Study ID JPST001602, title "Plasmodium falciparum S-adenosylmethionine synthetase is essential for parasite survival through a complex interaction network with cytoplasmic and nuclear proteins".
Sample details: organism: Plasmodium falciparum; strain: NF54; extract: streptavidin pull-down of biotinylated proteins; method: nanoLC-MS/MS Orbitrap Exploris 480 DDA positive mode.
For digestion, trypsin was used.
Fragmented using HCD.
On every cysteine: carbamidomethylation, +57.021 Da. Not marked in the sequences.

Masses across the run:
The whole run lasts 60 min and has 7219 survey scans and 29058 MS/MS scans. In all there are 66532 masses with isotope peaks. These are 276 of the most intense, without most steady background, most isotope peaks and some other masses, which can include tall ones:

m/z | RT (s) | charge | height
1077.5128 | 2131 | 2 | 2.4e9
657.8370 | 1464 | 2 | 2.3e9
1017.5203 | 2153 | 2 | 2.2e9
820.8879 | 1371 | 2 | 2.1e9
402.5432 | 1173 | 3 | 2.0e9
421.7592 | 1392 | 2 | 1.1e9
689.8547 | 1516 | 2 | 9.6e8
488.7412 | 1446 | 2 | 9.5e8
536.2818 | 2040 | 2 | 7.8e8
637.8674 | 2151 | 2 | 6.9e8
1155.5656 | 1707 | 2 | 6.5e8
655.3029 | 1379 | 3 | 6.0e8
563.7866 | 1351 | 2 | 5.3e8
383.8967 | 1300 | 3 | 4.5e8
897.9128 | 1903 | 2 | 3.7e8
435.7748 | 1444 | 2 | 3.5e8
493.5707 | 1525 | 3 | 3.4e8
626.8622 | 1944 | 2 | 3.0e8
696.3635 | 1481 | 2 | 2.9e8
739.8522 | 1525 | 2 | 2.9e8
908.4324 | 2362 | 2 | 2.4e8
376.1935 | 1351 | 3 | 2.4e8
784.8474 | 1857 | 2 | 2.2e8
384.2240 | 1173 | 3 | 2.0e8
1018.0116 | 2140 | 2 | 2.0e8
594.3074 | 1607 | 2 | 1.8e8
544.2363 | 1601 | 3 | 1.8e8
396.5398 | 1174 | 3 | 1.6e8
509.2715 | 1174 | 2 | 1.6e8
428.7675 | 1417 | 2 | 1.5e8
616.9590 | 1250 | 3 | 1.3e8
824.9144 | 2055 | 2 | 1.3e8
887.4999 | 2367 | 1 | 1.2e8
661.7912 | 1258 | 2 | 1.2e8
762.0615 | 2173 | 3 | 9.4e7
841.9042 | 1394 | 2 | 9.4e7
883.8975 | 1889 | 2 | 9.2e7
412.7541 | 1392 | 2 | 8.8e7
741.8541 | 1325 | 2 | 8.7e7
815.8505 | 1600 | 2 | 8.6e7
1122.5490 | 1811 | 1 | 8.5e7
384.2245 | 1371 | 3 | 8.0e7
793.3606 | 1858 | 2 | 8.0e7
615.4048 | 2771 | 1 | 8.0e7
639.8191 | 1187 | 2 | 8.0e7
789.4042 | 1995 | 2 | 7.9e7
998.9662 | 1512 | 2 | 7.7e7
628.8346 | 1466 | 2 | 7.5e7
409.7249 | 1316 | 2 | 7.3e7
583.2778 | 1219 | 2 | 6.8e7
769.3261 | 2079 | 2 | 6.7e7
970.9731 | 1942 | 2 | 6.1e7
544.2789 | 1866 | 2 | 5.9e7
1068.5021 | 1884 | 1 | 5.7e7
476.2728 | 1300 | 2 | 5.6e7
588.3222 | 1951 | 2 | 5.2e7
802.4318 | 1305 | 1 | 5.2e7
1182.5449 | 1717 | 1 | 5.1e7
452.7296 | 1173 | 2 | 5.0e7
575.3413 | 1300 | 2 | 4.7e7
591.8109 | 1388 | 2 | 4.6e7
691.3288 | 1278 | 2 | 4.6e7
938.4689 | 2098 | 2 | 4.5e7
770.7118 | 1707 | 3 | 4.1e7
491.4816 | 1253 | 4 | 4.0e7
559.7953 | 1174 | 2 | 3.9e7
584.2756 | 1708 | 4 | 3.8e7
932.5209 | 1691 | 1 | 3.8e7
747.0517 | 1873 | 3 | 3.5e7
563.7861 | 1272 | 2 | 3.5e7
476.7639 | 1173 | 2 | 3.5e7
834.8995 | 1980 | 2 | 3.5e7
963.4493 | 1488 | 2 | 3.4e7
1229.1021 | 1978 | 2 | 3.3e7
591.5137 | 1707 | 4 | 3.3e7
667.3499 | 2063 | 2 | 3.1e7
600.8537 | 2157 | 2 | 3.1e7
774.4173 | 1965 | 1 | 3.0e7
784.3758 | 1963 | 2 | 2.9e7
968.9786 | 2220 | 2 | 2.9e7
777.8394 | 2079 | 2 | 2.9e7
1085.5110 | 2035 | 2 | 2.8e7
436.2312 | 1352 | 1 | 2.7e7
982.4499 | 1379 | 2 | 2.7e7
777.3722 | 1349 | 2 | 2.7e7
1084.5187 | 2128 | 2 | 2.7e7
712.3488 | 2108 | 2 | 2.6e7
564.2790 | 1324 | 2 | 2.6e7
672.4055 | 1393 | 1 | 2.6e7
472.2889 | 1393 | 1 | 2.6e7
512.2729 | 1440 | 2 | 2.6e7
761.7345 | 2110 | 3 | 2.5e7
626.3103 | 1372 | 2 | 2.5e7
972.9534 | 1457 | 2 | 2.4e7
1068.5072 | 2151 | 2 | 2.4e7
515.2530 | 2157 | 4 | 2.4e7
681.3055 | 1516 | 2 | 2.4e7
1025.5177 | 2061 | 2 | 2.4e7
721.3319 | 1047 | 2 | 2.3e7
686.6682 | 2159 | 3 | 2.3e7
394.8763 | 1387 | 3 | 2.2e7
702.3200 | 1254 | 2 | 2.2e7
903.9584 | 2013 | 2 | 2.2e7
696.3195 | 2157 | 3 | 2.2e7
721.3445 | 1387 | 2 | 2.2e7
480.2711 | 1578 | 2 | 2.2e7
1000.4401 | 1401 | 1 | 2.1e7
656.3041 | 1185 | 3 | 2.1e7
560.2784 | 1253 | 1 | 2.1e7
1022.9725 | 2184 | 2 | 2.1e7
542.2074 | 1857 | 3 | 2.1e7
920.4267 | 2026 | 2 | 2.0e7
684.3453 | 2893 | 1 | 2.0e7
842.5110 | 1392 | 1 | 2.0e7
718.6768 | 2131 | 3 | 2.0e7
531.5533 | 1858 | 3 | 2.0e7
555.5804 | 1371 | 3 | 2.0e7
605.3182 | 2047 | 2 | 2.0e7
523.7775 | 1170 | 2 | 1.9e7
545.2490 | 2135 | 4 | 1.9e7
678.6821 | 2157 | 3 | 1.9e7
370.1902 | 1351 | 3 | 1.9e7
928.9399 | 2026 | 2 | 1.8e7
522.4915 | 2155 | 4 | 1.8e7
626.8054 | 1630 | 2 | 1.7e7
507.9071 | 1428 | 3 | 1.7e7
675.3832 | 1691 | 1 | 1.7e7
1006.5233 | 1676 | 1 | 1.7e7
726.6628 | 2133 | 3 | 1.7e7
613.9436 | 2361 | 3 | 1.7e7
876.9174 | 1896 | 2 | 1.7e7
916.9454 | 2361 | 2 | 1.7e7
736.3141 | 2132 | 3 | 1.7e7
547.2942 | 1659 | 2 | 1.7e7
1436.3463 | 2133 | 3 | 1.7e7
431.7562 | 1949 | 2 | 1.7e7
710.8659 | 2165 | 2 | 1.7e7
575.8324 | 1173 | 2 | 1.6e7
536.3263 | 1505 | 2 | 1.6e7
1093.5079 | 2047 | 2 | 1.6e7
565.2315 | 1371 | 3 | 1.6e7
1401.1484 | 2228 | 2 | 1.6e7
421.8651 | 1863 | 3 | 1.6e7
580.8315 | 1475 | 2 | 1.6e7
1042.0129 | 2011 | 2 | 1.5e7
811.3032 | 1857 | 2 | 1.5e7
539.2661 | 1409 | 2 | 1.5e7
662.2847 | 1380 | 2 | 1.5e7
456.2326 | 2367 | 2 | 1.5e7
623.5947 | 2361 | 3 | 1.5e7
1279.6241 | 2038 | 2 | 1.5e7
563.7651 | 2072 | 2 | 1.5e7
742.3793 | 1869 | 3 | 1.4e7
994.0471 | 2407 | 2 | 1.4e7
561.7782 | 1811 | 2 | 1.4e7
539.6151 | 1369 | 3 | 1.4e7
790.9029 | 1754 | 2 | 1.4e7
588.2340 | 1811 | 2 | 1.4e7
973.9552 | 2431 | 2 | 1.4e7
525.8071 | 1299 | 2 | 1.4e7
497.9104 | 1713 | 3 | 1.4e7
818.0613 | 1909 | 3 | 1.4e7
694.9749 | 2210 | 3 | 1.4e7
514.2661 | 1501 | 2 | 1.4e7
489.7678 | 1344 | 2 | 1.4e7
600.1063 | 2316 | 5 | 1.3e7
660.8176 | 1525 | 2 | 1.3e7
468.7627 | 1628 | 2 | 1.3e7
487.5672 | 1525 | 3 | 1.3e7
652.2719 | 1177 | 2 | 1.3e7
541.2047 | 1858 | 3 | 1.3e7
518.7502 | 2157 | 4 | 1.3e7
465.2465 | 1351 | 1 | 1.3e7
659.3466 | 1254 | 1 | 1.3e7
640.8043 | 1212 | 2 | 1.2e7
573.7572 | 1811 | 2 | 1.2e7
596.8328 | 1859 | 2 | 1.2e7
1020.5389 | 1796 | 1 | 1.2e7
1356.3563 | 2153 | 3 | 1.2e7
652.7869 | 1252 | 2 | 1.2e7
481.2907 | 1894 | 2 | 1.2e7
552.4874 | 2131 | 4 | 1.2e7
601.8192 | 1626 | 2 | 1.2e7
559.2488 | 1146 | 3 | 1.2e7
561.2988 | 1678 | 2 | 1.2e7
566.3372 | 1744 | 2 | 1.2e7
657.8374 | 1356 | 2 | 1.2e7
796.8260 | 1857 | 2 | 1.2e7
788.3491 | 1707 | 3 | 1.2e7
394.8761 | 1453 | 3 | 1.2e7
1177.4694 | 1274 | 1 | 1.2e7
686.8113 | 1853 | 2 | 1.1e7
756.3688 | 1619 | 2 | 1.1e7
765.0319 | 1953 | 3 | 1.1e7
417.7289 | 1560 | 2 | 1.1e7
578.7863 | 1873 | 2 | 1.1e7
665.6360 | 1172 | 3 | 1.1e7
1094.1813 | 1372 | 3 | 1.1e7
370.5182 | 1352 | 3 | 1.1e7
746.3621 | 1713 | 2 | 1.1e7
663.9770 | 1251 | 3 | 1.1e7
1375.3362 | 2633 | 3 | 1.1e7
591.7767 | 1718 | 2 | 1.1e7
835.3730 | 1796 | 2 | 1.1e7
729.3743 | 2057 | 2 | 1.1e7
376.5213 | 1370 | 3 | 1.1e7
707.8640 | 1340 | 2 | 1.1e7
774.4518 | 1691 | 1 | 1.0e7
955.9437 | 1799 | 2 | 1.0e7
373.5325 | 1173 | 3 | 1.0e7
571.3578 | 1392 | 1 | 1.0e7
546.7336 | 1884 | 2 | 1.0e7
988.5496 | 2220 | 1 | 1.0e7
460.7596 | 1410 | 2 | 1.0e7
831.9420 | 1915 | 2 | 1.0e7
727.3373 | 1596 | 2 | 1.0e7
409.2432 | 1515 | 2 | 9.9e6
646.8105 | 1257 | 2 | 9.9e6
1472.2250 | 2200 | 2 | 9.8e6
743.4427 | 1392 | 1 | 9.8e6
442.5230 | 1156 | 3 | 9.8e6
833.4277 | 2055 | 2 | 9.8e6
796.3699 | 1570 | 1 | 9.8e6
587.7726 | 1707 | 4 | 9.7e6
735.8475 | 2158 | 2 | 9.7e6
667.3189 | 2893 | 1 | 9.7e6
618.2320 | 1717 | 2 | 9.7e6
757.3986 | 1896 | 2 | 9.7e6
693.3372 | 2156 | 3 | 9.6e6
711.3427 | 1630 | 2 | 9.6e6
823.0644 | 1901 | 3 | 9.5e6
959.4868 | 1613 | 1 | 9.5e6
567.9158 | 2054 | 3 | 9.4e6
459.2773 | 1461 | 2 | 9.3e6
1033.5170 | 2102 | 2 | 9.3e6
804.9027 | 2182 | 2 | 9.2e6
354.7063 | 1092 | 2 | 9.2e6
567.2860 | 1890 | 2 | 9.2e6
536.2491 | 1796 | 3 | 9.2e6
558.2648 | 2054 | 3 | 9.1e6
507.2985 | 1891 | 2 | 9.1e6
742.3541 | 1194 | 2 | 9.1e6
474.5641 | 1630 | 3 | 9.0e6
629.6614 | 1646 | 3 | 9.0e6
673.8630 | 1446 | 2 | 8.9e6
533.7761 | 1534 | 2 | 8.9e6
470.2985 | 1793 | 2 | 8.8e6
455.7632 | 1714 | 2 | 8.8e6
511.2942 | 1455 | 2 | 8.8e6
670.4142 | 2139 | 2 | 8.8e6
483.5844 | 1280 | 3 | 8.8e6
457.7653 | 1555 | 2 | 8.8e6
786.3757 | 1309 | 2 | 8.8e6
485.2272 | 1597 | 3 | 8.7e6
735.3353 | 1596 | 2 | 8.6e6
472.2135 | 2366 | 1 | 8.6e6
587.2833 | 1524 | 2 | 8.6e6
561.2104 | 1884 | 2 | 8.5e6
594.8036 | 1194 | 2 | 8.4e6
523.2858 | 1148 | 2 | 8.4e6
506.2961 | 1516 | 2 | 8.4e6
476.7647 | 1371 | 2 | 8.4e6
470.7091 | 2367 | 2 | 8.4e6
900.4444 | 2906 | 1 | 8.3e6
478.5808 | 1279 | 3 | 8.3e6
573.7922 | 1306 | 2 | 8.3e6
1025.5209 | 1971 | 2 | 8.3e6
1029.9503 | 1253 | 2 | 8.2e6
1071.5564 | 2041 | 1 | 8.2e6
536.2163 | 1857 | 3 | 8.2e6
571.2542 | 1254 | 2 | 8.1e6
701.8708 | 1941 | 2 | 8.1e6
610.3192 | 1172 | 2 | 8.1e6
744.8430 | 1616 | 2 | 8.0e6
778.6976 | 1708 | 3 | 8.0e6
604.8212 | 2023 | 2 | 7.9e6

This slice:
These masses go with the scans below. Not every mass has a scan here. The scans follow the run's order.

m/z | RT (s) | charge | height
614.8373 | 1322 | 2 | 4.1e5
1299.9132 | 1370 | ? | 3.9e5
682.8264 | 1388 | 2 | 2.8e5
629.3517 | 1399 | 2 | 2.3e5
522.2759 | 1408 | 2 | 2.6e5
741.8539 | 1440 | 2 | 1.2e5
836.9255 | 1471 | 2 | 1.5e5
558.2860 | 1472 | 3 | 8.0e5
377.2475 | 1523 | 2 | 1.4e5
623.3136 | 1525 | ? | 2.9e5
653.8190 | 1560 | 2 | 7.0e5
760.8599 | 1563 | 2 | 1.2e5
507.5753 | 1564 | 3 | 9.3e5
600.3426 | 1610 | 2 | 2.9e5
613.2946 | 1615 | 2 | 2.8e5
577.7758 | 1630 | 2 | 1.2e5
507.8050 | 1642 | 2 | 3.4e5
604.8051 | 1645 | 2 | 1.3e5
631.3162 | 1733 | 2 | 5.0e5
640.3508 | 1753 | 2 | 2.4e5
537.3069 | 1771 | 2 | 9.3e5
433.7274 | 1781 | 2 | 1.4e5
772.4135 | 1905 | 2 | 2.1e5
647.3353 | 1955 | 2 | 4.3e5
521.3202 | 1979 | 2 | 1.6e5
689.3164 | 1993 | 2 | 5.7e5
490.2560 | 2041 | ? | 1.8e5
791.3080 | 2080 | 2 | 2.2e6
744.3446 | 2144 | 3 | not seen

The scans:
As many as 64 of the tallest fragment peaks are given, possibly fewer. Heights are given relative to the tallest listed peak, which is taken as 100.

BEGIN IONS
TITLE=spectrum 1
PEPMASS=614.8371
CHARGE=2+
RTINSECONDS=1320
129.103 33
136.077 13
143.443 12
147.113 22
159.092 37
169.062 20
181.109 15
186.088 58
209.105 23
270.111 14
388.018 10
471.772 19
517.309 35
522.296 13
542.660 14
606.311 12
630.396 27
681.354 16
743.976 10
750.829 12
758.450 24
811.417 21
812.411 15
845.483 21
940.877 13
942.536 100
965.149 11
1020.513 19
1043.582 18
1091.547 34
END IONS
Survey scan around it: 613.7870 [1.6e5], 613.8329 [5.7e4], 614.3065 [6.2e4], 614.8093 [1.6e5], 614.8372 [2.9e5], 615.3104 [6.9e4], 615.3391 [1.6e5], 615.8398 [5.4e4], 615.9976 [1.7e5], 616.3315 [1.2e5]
Match: GQTPSQIGATLR [confident]
Assigned peaks:
m/z 942.536: y9
m/z 186.088: b2
m/z 517.309: y5
m/z 630.396: y6
m/z 758.450: y7
m/z 845.483: y8
m/z 169.062: b2-NH3
m/z 471.772: y9^2+
m/z 1043.582: y10
m/z 270.111: b3-NH3
m/z 522.296: y10^2+

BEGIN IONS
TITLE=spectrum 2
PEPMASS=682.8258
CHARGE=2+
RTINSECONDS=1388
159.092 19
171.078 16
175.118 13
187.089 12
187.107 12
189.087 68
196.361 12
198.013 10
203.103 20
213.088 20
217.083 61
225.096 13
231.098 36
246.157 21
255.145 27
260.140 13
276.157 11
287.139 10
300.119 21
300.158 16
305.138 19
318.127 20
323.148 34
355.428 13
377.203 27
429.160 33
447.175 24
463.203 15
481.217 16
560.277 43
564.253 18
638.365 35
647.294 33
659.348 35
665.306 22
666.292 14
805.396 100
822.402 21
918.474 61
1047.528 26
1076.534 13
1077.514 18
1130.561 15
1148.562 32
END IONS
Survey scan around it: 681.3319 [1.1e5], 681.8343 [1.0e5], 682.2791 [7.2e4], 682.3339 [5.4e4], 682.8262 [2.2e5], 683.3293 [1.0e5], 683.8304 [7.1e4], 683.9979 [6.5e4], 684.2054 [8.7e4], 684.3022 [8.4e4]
Match: SETEIGEELTEK [confident]
Assigned peaks:
m/z 805.396: y7
m/z 189.087: a2
m/z 918.474: y8
m/z 217.083: b2
m/z 231.098: ET internal
m/z 429.160: b4-H2O
m/z 1148.562: y10
m/z 377.203: y3
m/z 1047.528: y9
m/z 447.175: b4
m/z 300.119: b3-H2O
m/z 318.127: b3
m/z 213.088: ET-H2O internal
m/z 203.103: ET-CO internal
m/z 300.158: EIG internal
m/z 1130.561: y10-H2O
m/z 276.157: y2

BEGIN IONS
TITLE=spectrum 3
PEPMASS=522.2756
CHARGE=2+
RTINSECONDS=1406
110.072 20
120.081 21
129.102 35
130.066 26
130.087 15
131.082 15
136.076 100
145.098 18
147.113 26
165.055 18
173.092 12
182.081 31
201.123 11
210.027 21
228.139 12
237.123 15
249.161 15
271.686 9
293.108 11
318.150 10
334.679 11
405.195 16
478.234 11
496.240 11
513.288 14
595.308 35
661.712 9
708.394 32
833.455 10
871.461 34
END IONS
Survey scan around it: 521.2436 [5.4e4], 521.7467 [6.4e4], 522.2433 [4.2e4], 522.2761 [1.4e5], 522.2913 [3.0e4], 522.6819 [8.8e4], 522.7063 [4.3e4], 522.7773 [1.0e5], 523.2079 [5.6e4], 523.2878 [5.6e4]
Match: ATYLVEGYK [confident]
Assigned peaks:
m/z 136.076: imm. Y
m/z 595.308: y5
m/z 129.102: y1-H2O
m/z 871.461: y7
m/z 708.394: y6
m/z 147.113: y1
m/z 145.098: a2
m/z 130.087: y1-NH3
m/z 173.092: b2
m/z 496.240: y4
m/z 478.234: y4-H2O

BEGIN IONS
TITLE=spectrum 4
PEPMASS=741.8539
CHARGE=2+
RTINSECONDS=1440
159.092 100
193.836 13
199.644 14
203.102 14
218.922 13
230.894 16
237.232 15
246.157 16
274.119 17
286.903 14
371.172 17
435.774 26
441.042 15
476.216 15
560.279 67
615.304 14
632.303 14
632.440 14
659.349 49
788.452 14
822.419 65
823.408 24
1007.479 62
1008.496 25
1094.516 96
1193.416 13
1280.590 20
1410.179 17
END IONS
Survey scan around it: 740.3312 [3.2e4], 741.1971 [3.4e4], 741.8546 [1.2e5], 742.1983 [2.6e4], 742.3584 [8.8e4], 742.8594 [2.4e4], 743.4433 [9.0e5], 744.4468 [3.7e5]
Match: no confident match

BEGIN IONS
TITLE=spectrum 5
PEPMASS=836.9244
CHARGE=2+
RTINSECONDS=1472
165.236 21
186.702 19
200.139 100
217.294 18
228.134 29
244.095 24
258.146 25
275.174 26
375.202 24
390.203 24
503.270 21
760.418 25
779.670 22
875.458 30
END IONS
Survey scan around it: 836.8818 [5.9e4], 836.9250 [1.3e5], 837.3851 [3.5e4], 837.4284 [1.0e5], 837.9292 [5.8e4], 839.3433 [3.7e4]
Match: NLNEDLVDKEIDQK [fairly confident]
Assigned peaks:
m/z 200.139: a2
m/z 875.458: y7
m/z 228.134: b2
m/z 275.174: y2
m/z 258.146: y2-NH3
m/z 760.418: y6
m/z 244.095: NE internal
m/z 390.203: y3

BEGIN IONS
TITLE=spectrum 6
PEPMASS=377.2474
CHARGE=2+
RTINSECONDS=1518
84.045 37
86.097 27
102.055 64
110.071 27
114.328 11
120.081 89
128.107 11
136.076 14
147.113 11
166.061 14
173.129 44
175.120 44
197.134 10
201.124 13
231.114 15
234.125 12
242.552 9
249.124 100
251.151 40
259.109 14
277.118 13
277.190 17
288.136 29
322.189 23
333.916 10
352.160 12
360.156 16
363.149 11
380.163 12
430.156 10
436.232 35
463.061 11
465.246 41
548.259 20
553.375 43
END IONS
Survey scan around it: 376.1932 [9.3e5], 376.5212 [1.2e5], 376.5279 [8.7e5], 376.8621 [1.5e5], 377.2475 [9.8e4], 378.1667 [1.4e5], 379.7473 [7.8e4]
Match: no peptide assigned

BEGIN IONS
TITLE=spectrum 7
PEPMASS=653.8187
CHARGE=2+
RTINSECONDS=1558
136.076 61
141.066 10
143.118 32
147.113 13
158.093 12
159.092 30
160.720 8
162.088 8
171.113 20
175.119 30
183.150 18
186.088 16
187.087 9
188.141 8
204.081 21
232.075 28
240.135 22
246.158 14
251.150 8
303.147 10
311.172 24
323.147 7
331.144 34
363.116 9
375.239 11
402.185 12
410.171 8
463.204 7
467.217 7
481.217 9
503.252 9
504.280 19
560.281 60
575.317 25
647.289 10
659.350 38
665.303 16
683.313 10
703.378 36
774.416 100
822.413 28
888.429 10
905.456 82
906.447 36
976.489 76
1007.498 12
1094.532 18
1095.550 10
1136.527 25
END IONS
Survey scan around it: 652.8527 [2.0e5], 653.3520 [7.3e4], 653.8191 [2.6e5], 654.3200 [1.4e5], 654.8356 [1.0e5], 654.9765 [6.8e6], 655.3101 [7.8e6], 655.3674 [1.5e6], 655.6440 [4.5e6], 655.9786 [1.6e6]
Match: GLCAMAQAESLR [confident]
Assigned peaks:
m/z 774.416: y7
m/z 905.456: y8
m/z 976.489: y9
m/z 703.378: y6
m/z 331.144: b3
m/z 143.118: a2
m/z 175.119: y1
m/z 232.075: CA internal
m/z 575.317: y5
m/z 1136.527: y10
m/z 204.081: CA-CO internal
m/z 171.113: b2
m/z 504.280: y4
m/z 158.093: y1-NH3
m/z 402.185: b4
m/z 375.239: y3
m/z 303.147: a3
m/z 888.429: y8-NH3
m/z 363.116: CAM internal

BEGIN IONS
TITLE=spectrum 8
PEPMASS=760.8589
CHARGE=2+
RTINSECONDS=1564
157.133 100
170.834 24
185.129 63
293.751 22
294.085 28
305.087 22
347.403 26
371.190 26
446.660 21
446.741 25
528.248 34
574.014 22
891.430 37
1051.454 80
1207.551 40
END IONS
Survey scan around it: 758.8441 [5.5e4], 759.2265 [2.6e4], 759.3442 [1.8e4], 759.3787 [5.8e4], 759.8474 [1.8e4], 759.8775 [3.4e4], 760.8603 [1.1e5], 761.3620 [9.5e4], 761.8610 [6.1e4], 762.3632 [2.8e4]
Match: ALEGVCSYLEHDK [confident]
Assigned peaks:
m/z 157.133: a2
m/z 1051.454: y8
m/z 185.129: b2
m/z 1207.551: y10
m/z 891.430: y7
m/z 528.248: y4
m/z 371.190: b4

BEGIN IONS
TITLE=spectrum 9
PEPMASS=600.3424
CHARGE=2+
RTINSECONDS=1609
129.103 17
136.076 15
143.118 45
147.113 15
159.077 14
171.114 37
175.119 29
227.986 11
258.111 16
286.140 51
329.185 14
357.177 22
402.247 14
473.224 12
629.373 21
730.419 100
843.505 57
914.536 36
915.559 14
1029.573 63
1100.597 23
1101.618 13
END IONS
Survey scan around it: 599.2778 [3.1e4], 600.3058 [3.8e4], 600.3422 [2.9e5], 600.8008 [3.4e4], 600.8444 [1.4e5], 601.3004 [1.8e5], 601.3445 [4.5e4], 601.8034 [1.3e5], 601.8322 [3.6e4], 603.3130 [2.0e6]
Match: GEVALFLVSHK [leaning]
Assigned peaks:
m/z 730.419: b7
m/z 843.505: y7
m/z 286.140: b3
m/z 143.118: VA-CO internal
m/z 171.114: VA internal
m/z 914.536: y8
m/z 357.177: b4
m/z 129.103: y1-H2O
m/z 147.113: y1
m/z 329.185: a4
m/z 159.077: a2

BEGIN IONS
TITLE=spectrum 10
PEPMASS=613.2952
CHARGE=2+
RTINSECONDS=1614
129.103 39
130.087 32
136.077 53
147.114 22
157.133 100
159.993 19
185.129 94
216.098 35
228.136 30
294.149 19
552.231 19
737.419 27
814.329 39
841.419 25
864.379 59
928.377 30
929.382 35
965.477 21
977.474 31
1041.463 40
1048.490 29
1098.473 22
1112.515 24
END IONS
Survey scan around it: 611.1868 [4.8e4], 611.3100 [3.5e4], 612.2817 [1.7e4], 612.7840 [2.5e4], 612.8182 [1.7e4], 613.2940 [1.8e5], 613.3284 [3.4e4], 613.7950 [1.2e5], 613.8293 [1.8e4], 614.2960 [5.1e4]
Match: IALNFDEEM(+15.99)K [confident]
Assigned peaks:
m/z 157.133: a2
m/z 185.129: b2
m/z 864.379: y7-CH4SO
m/z 1041.463: y8
m/z 814.329: y6
m/z 129.103: y1-H2O
m/z 929.382: y7 isotope
m/z 130.087: y1-NH3
m/z 928.377: y7
m/z 228.136: LN internal
m/z 1112.515: y9
m/z 147.114: y1
m/z 552.231: y4
m/z 294.149: y2

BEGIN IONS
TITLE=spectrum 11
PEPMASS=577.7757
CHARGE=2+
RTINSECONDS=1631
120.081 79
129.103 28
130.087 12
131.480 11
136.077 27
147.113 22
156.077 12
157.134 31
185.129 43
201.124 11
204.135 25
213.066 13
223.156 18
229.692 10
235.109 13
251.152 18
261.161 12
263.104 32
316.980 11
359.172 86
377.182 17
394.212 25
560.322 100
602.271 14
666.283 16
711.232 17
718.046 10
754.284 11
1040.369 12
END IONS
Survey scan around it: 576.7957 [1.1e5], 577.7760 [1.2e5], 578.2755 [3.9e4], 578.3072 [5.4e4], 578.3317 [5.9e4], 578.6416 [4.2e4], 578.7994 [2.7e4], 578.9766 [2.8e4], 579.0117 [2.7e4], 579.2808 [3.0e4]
Match: no confident match

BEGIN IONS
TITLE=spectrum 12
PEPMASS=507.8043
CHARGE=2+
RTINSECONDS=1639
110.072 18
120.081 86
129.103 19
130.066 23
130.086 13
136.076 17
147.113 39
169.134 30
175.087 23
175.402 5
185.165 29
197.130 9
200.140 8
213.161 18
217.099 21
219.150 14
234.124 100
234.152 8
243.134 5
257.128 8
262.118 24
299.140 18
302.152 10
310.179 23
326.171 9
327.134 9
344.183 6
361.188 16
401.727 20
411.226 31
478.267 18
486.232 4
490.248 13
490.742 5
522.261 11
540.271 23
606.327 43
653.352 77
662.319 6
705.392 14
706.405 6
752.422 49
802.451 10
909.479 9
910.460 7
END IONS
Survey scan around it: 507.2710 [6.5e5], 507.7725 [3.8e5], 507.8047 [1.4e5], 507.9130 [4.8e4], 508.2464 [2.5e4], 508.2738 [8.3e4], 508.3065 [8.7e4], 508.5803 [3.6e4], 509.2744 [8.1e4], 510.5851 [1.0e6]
Match: IVPVGAPSFK [confident]
Assigned peaks:
m/z 120.081: imm. F
m/z 606.327: y6
m/z 147.113: y1
m/z 185.165: a2
m/z 401.727: y8^2+
m/z 129.103: y1-H2O
m/z 478.267: y4
m/z 213.161: b2
m/z 705.392: y7
m/z 130.086: y1-NH3
m/z 802.451: y8

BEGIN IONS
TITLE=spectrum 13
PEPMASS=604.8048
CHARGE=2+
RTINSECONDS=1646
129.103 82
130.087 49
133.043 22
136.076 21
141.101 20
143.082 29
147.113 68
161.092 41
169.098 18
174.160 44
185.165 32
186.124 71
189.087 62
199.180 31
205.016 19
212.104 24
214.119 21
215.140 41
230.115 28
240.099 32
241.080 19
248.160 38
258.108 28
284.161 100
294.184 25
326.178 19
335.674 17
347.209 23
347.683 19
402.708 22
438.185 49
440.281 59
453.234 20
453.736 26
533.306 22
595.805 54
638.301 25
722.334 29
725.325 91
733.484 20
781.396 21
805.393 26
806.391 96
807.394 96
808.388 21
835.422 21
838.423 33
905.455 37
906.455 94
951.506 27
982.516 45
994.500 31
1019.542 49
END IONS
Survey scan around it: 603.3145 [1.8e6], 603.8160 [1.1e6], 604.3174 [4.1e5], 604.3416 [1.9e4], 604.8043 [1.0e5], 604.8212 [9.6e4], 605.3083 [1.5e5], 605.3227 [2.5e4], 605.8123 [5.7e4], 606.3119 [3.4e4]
Match: QEIISSICMK [confident]
Assigned peaks:
m/z 725.325: y6
m/z 129.103: y1-H2O
m/z 147.113: y1
m/z 595.805: p-H2O^2+
m/z 130.087: y1-NH3
m/z 438.185: y3
m/z 838.423: y7
m/z 240.099: b2-H2O
m/z 258.108: b2
m/z 230.115: a2
m/z 951.506: y8
m/z 638.301: y5
m/z 133.043: imm. C(cam)
m/z 241.080: b2-NH3

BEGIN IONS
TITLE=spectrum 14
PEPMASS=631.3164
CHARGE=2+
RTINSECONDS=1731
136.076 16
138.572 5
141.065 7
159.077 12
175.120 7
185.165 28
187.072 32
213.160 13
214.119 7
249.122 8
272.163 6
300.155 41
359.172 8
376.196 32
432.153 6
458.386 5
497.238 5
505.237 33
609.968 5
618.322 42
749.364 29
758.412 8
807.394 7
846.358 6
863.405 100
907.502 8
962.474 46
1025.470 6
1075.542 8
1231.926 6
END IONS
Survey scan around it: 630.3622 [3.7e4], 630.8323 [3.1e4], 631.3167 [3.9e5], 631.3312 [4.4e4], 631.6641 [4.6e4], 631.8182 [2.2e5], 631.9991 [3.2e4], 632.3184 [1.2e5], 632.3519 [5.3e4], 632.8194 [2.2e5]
Match: GEIVNMLEGSGR [confident]
Assigned peaks:
m/z 863.405: y8
m/z 962.474: y9
m/z 618.322: y6
m/z 300.155: b3
m/z 505.237: y5
m/z 187.072: b2
m/z 376.196: y4
m/z 749.364: y7
m/z 185.165: IV-CO internal
m/z 213.160: IV internal
m/z 159.077: a2
m/z 1075.542: y10
m/z 359.172: y4-NH3
m/z 214.119: VN internal
m/z 175.120: y1
m/z 272.163: a3

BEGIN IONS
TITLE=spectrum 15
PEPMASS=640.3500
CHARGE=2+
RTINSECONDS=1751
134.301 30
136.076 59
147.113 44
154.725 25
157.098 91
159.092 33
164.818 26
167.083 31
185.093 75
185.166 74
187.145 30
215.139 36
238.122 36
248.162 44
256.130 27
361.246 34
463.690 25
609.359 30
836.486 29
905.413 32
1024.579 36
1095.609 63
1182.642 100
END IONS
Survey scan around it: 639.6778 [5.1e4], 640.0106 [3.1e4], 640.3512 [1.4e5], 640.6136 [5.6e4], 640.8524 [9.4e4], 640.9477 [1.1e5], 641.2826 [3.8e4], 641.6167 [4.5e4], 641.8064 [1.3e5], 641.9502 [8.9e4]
Match: PSASTINTFLTK [confident]
Assigned peaks:
m/z 1182.642: y11
m/z 157.098: a2
m/z 185.093: b2
m/z 1095.609: y10
m/z 248.162: y2
m/z 147.113: y1
m/z 238.122: b3-H2O
m/z 1024.579: y9
m/z 215.139: TI internal
m/z 361.246: y3
m/z 167.083: b2-H2O
m/z 187.145: TI-CO internal
m/z 609.359: y5
m/z 836.486: y7
m/z 256.130: b3

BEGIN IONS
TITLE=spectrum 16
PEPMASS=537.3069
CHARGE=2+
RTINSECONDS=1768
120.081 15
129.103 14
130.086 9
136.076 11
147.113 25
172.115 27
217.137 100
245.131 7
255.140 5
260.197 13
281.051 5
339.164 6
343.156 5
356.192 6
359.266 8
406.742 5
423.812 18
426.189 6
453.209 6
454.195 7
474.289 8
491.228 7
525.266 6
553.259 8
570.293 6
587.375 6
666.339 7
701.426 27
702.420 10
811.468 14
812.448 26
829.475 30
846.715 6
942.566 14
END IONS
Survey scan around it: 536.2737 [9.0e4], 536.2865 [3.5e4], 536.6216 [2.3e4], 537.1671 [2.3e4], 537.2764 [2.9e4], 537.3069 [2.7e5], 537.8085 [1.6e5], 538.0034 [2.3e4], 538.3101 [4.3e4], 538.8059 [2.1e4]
Match: MLQNLDVIK [confident]
Assigned peaks:
m/z 217.137: a2
m/z 829.475: y7
m/z 701.426: y6
m/z 812.448: y7-NH3
m/z 147.113: y1
m/z 811.468: y7-H2O
m/z 129.103: y1-H2O
m/z 942.566: y8
m/z 260.197: y2
m/z 130.086: y1-NH3
m/z 474.289: y4
m/z 359.266: y3
m/z 245.131: b2
m/z 356.192: LQN internal
m/z 587.375: y5

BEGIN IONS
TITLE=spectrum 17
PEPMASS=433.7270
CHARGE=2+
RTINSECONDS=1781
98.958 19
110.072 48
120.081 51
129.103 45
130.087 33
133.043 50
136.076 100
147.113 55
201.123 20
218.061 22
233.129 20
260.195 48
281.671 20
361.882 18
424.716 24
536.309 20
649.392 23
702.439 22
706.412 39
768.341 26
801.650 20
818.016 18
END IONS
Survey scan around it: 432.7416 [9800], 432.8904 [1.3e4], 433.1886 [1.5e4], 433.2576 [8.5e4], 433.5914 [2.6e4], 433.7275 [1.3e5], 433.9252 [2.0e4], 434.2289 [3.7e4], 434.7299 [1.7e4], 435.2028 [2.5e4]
Match: CGLFEIK [confident]
Assigned peaks:
m/z 147.113: y1
m/z 120.081: imm. F
m/z 133.043: a1
m/z 260.195: y2
m/z 129.103: y1-H2O
m/z 706.412: y6
m/z 130.087: y1-NH3
m/z 424.716: p-H2O^2+
m/z 649.392: y5
m/z 218.061: b2
m/z 536.309: y4

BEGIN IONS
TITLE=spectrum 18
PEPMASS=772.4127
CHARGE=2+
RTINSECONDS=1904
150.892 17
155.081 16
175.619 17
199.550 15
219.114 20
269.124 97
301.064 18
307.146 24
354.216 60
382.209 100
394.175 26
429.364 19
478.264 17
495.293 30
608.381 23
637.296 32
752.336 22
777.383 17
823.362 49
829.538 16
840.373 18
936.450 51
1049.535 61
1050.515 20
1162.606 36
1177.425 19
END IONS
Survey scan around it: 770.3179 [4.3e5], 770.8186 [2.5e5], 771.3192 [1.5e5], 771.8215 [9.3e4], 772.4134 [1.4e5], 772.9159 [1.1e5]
Match: PGNIILIADGSVSCK [confident]
Assigned peaks:
m/z 382.209: b4
m/z 269.124: b3
m/z 1049.535: y10
m/z 354.216: a4
m/z 936.450: y9
m/z 823.362: y8
m/z 1162.606: y11
m/z 637.296: y6
m/z 495.293: b5
m/z 394.175: y3
m/z 307.146: y2
m/z 608.381: b6
m/z 752.336: y7
m/z 478.264: b5-NH3
m/z 155.081: b2

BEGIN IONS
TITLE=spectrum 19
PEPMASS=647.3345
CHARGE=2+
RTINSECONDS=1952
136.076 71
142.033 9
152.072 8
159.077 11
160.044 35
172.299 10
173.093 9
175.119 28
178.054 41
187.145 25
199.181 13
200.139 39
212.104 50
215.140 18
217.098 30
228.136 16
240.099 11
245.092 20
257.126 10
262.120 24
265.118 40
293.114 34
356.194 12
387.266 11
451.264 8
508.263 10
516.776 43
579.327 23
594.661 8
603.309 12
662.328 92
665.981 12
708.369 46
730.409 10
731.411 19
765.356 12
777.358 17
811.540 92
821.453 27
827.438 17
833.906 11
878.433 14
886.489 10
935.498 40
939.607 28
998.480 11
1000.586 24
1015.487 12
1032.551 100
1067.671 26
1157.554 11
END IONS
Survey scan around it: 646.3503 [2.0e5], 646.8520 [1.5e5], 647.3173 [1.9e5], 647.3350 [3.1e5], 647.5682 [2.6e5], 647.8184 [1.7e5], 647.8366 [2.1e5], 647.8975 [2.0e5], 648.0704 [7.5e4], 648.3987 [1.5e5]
Match: FNPNIEQYLR [confident]
Assigned peaks:
m/z 1032.551: y8
m/z 136.076: imm. Y
m/z 708.369: y5
m/z 516.776: y8^2+
m/z 935.498: y7
m/z 175.119: y1
m/z 821.453: y6
m/z 262.120: b2
m/z 579.327: y4
m/z 245.092: b2-NH3
m/z 508.263: y8-NH3^2+
m/z 451.264: y3

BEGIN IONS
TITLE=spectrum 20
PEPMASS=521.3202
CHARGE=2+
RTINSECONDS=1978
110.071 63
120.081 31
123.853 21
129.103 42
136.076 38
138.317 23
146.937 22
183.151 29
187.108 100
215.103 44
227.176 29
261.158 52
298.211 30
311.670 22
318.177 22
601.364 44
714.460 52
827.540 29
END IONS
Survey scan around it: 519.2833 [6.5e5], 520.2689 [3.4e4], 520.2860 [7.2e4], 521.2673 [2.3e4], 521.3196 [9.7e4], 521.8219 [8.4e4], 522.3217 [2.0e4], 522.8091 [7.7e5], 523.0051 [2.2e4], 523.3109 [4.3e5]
Match: DVIIALVGNK [confident]
Assigned peaks:
m/z 187.108: a2
m/z 261.158: y2
m/z 714.460: y7
m/z 601.364: y6
m/z 215.103: b2
m/z 129.103: y1-H2O
m/z 298.211: IIA internal
m/z 827.540: y8
m/z 227.176: II internal
m/z 318.177: y3

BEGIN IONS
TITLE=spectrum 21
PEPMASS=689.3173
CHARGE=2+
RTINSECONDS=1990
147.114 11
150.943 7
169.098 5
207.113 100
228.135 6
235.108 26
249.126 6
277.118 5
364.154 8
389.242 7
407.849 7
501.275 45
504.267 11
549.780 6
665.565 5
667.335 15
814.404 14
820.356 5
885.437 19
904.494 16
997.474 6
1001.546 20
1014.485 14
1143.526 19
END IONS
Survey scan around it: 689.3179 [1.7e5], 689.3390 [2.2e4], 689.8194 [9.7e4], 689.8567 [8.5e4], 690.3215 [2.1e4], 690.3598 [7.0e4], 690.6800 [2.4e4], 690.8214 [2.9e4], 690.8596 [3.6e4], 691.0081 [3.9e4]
Match: SFEEAFYDLEK [confident]
Assigned peaks:
m/z 207.113: a2
m/z 235.108: b2
m/z 1143.526: y9
m/z 885.437: y7
m/z 667.335: y5
m/z 814.404: y6
m/z 1014.485: y8
m/z 147.114: y1
m/z 504.267: y4
m/z 364.154: b3
m/z 389.242: y3
m/z 249.126: FE-CO internal
m/z 277.118: FE internal

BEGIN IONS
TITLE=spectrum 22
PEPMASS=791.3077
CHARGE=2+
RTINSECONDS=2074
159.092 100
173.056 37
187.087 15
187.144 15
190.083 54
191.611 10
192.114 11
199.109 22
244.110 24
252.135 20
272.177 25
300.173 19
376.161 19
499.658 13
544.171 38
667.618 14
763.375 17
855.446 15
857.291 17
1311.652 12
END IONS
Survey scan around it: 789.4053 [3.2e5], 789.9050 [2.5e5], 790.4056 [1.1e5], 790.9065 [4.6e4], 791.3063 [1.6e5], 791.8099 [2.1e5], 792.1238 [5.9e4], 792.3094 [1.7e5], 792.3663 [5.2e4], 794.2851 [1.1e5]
Match: unassigned

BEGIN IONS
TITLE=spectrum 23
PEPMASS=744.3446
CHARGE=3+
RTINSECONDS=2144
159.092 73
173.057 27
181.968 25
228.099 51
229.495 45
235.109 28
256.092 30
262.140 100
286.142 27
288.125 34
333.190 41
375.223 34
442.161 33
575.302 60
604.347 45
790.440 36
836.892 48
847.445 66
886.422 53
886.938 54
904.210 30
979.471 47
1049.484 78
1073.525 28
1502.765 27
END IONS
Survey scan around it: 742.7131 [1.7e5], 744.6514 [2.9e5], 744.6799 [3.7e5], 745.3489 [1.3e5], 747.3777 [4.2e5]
Match: DGTGEVSFFNKDDMLEAIDK [fairly confident]
Assigned peaks:
m/z 262.140: y2
m/z 1049.484: y9
m/z 575.302: y5
m/z 886.422: y15^2+
m/z 836.892: y14^2+
m/z 979.471: y17^2+
m/z 375.223: y3
m/z 442.161: b5-H2O
m/z 256.092: b3-H2O
m/z 235.109: SF internal
m/z 286.142: GEV internal
m/z 173.057: b2

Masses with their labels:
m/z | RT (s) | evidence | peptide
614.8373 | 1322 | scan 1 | GQTPSQIGATLR
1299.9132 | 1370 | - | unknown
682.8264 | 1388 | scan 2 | SETEIGEELTEK
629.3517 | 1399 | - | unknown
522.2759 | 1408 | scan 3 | ATYLVEGYK
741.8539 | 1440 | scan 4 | unknown
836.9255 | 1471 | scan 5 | NLNEDLVDKEIDQK
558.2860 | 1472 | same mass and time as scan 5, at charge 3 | NLNEDLVDKEIDQK
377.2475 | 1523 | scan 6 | unknown
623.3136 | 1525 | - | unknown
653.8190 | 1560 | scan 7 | GLCAMAQAESLR
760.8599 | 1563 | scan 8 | ALEGVCSYLEHDK
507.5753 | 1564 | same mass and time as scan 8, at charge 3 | ALEGVCSYLEHDK
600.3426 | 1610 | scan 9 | GEVALFLVSHK (uncertain)
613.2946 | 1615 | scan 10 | IALNFDEEM(+15.99)K
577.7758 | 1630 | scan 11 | unknown
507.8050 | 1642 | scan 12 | IVPVGAPSFK
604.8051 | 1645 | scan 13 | QEIISSICMK
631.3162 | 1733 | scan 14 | GEIVNMLEGSGR
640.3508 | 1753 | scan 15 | PSASTINTFLTK
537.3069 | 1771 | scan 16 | MLQNLDVIK
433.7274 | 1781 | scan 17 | CGLFEIK
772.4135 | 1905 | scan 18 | PGNIILIADGSVSCK
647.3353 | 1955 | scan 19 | FNPNIEQYLR
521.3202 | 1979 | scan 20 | DVIIALVGNK
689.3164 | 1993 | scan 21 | SFEEAFYDLEK
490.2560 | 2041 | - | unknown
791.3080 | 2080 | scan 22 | unknown
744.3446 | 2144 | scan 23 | DGTGEVSFFNKDDMLEAIDK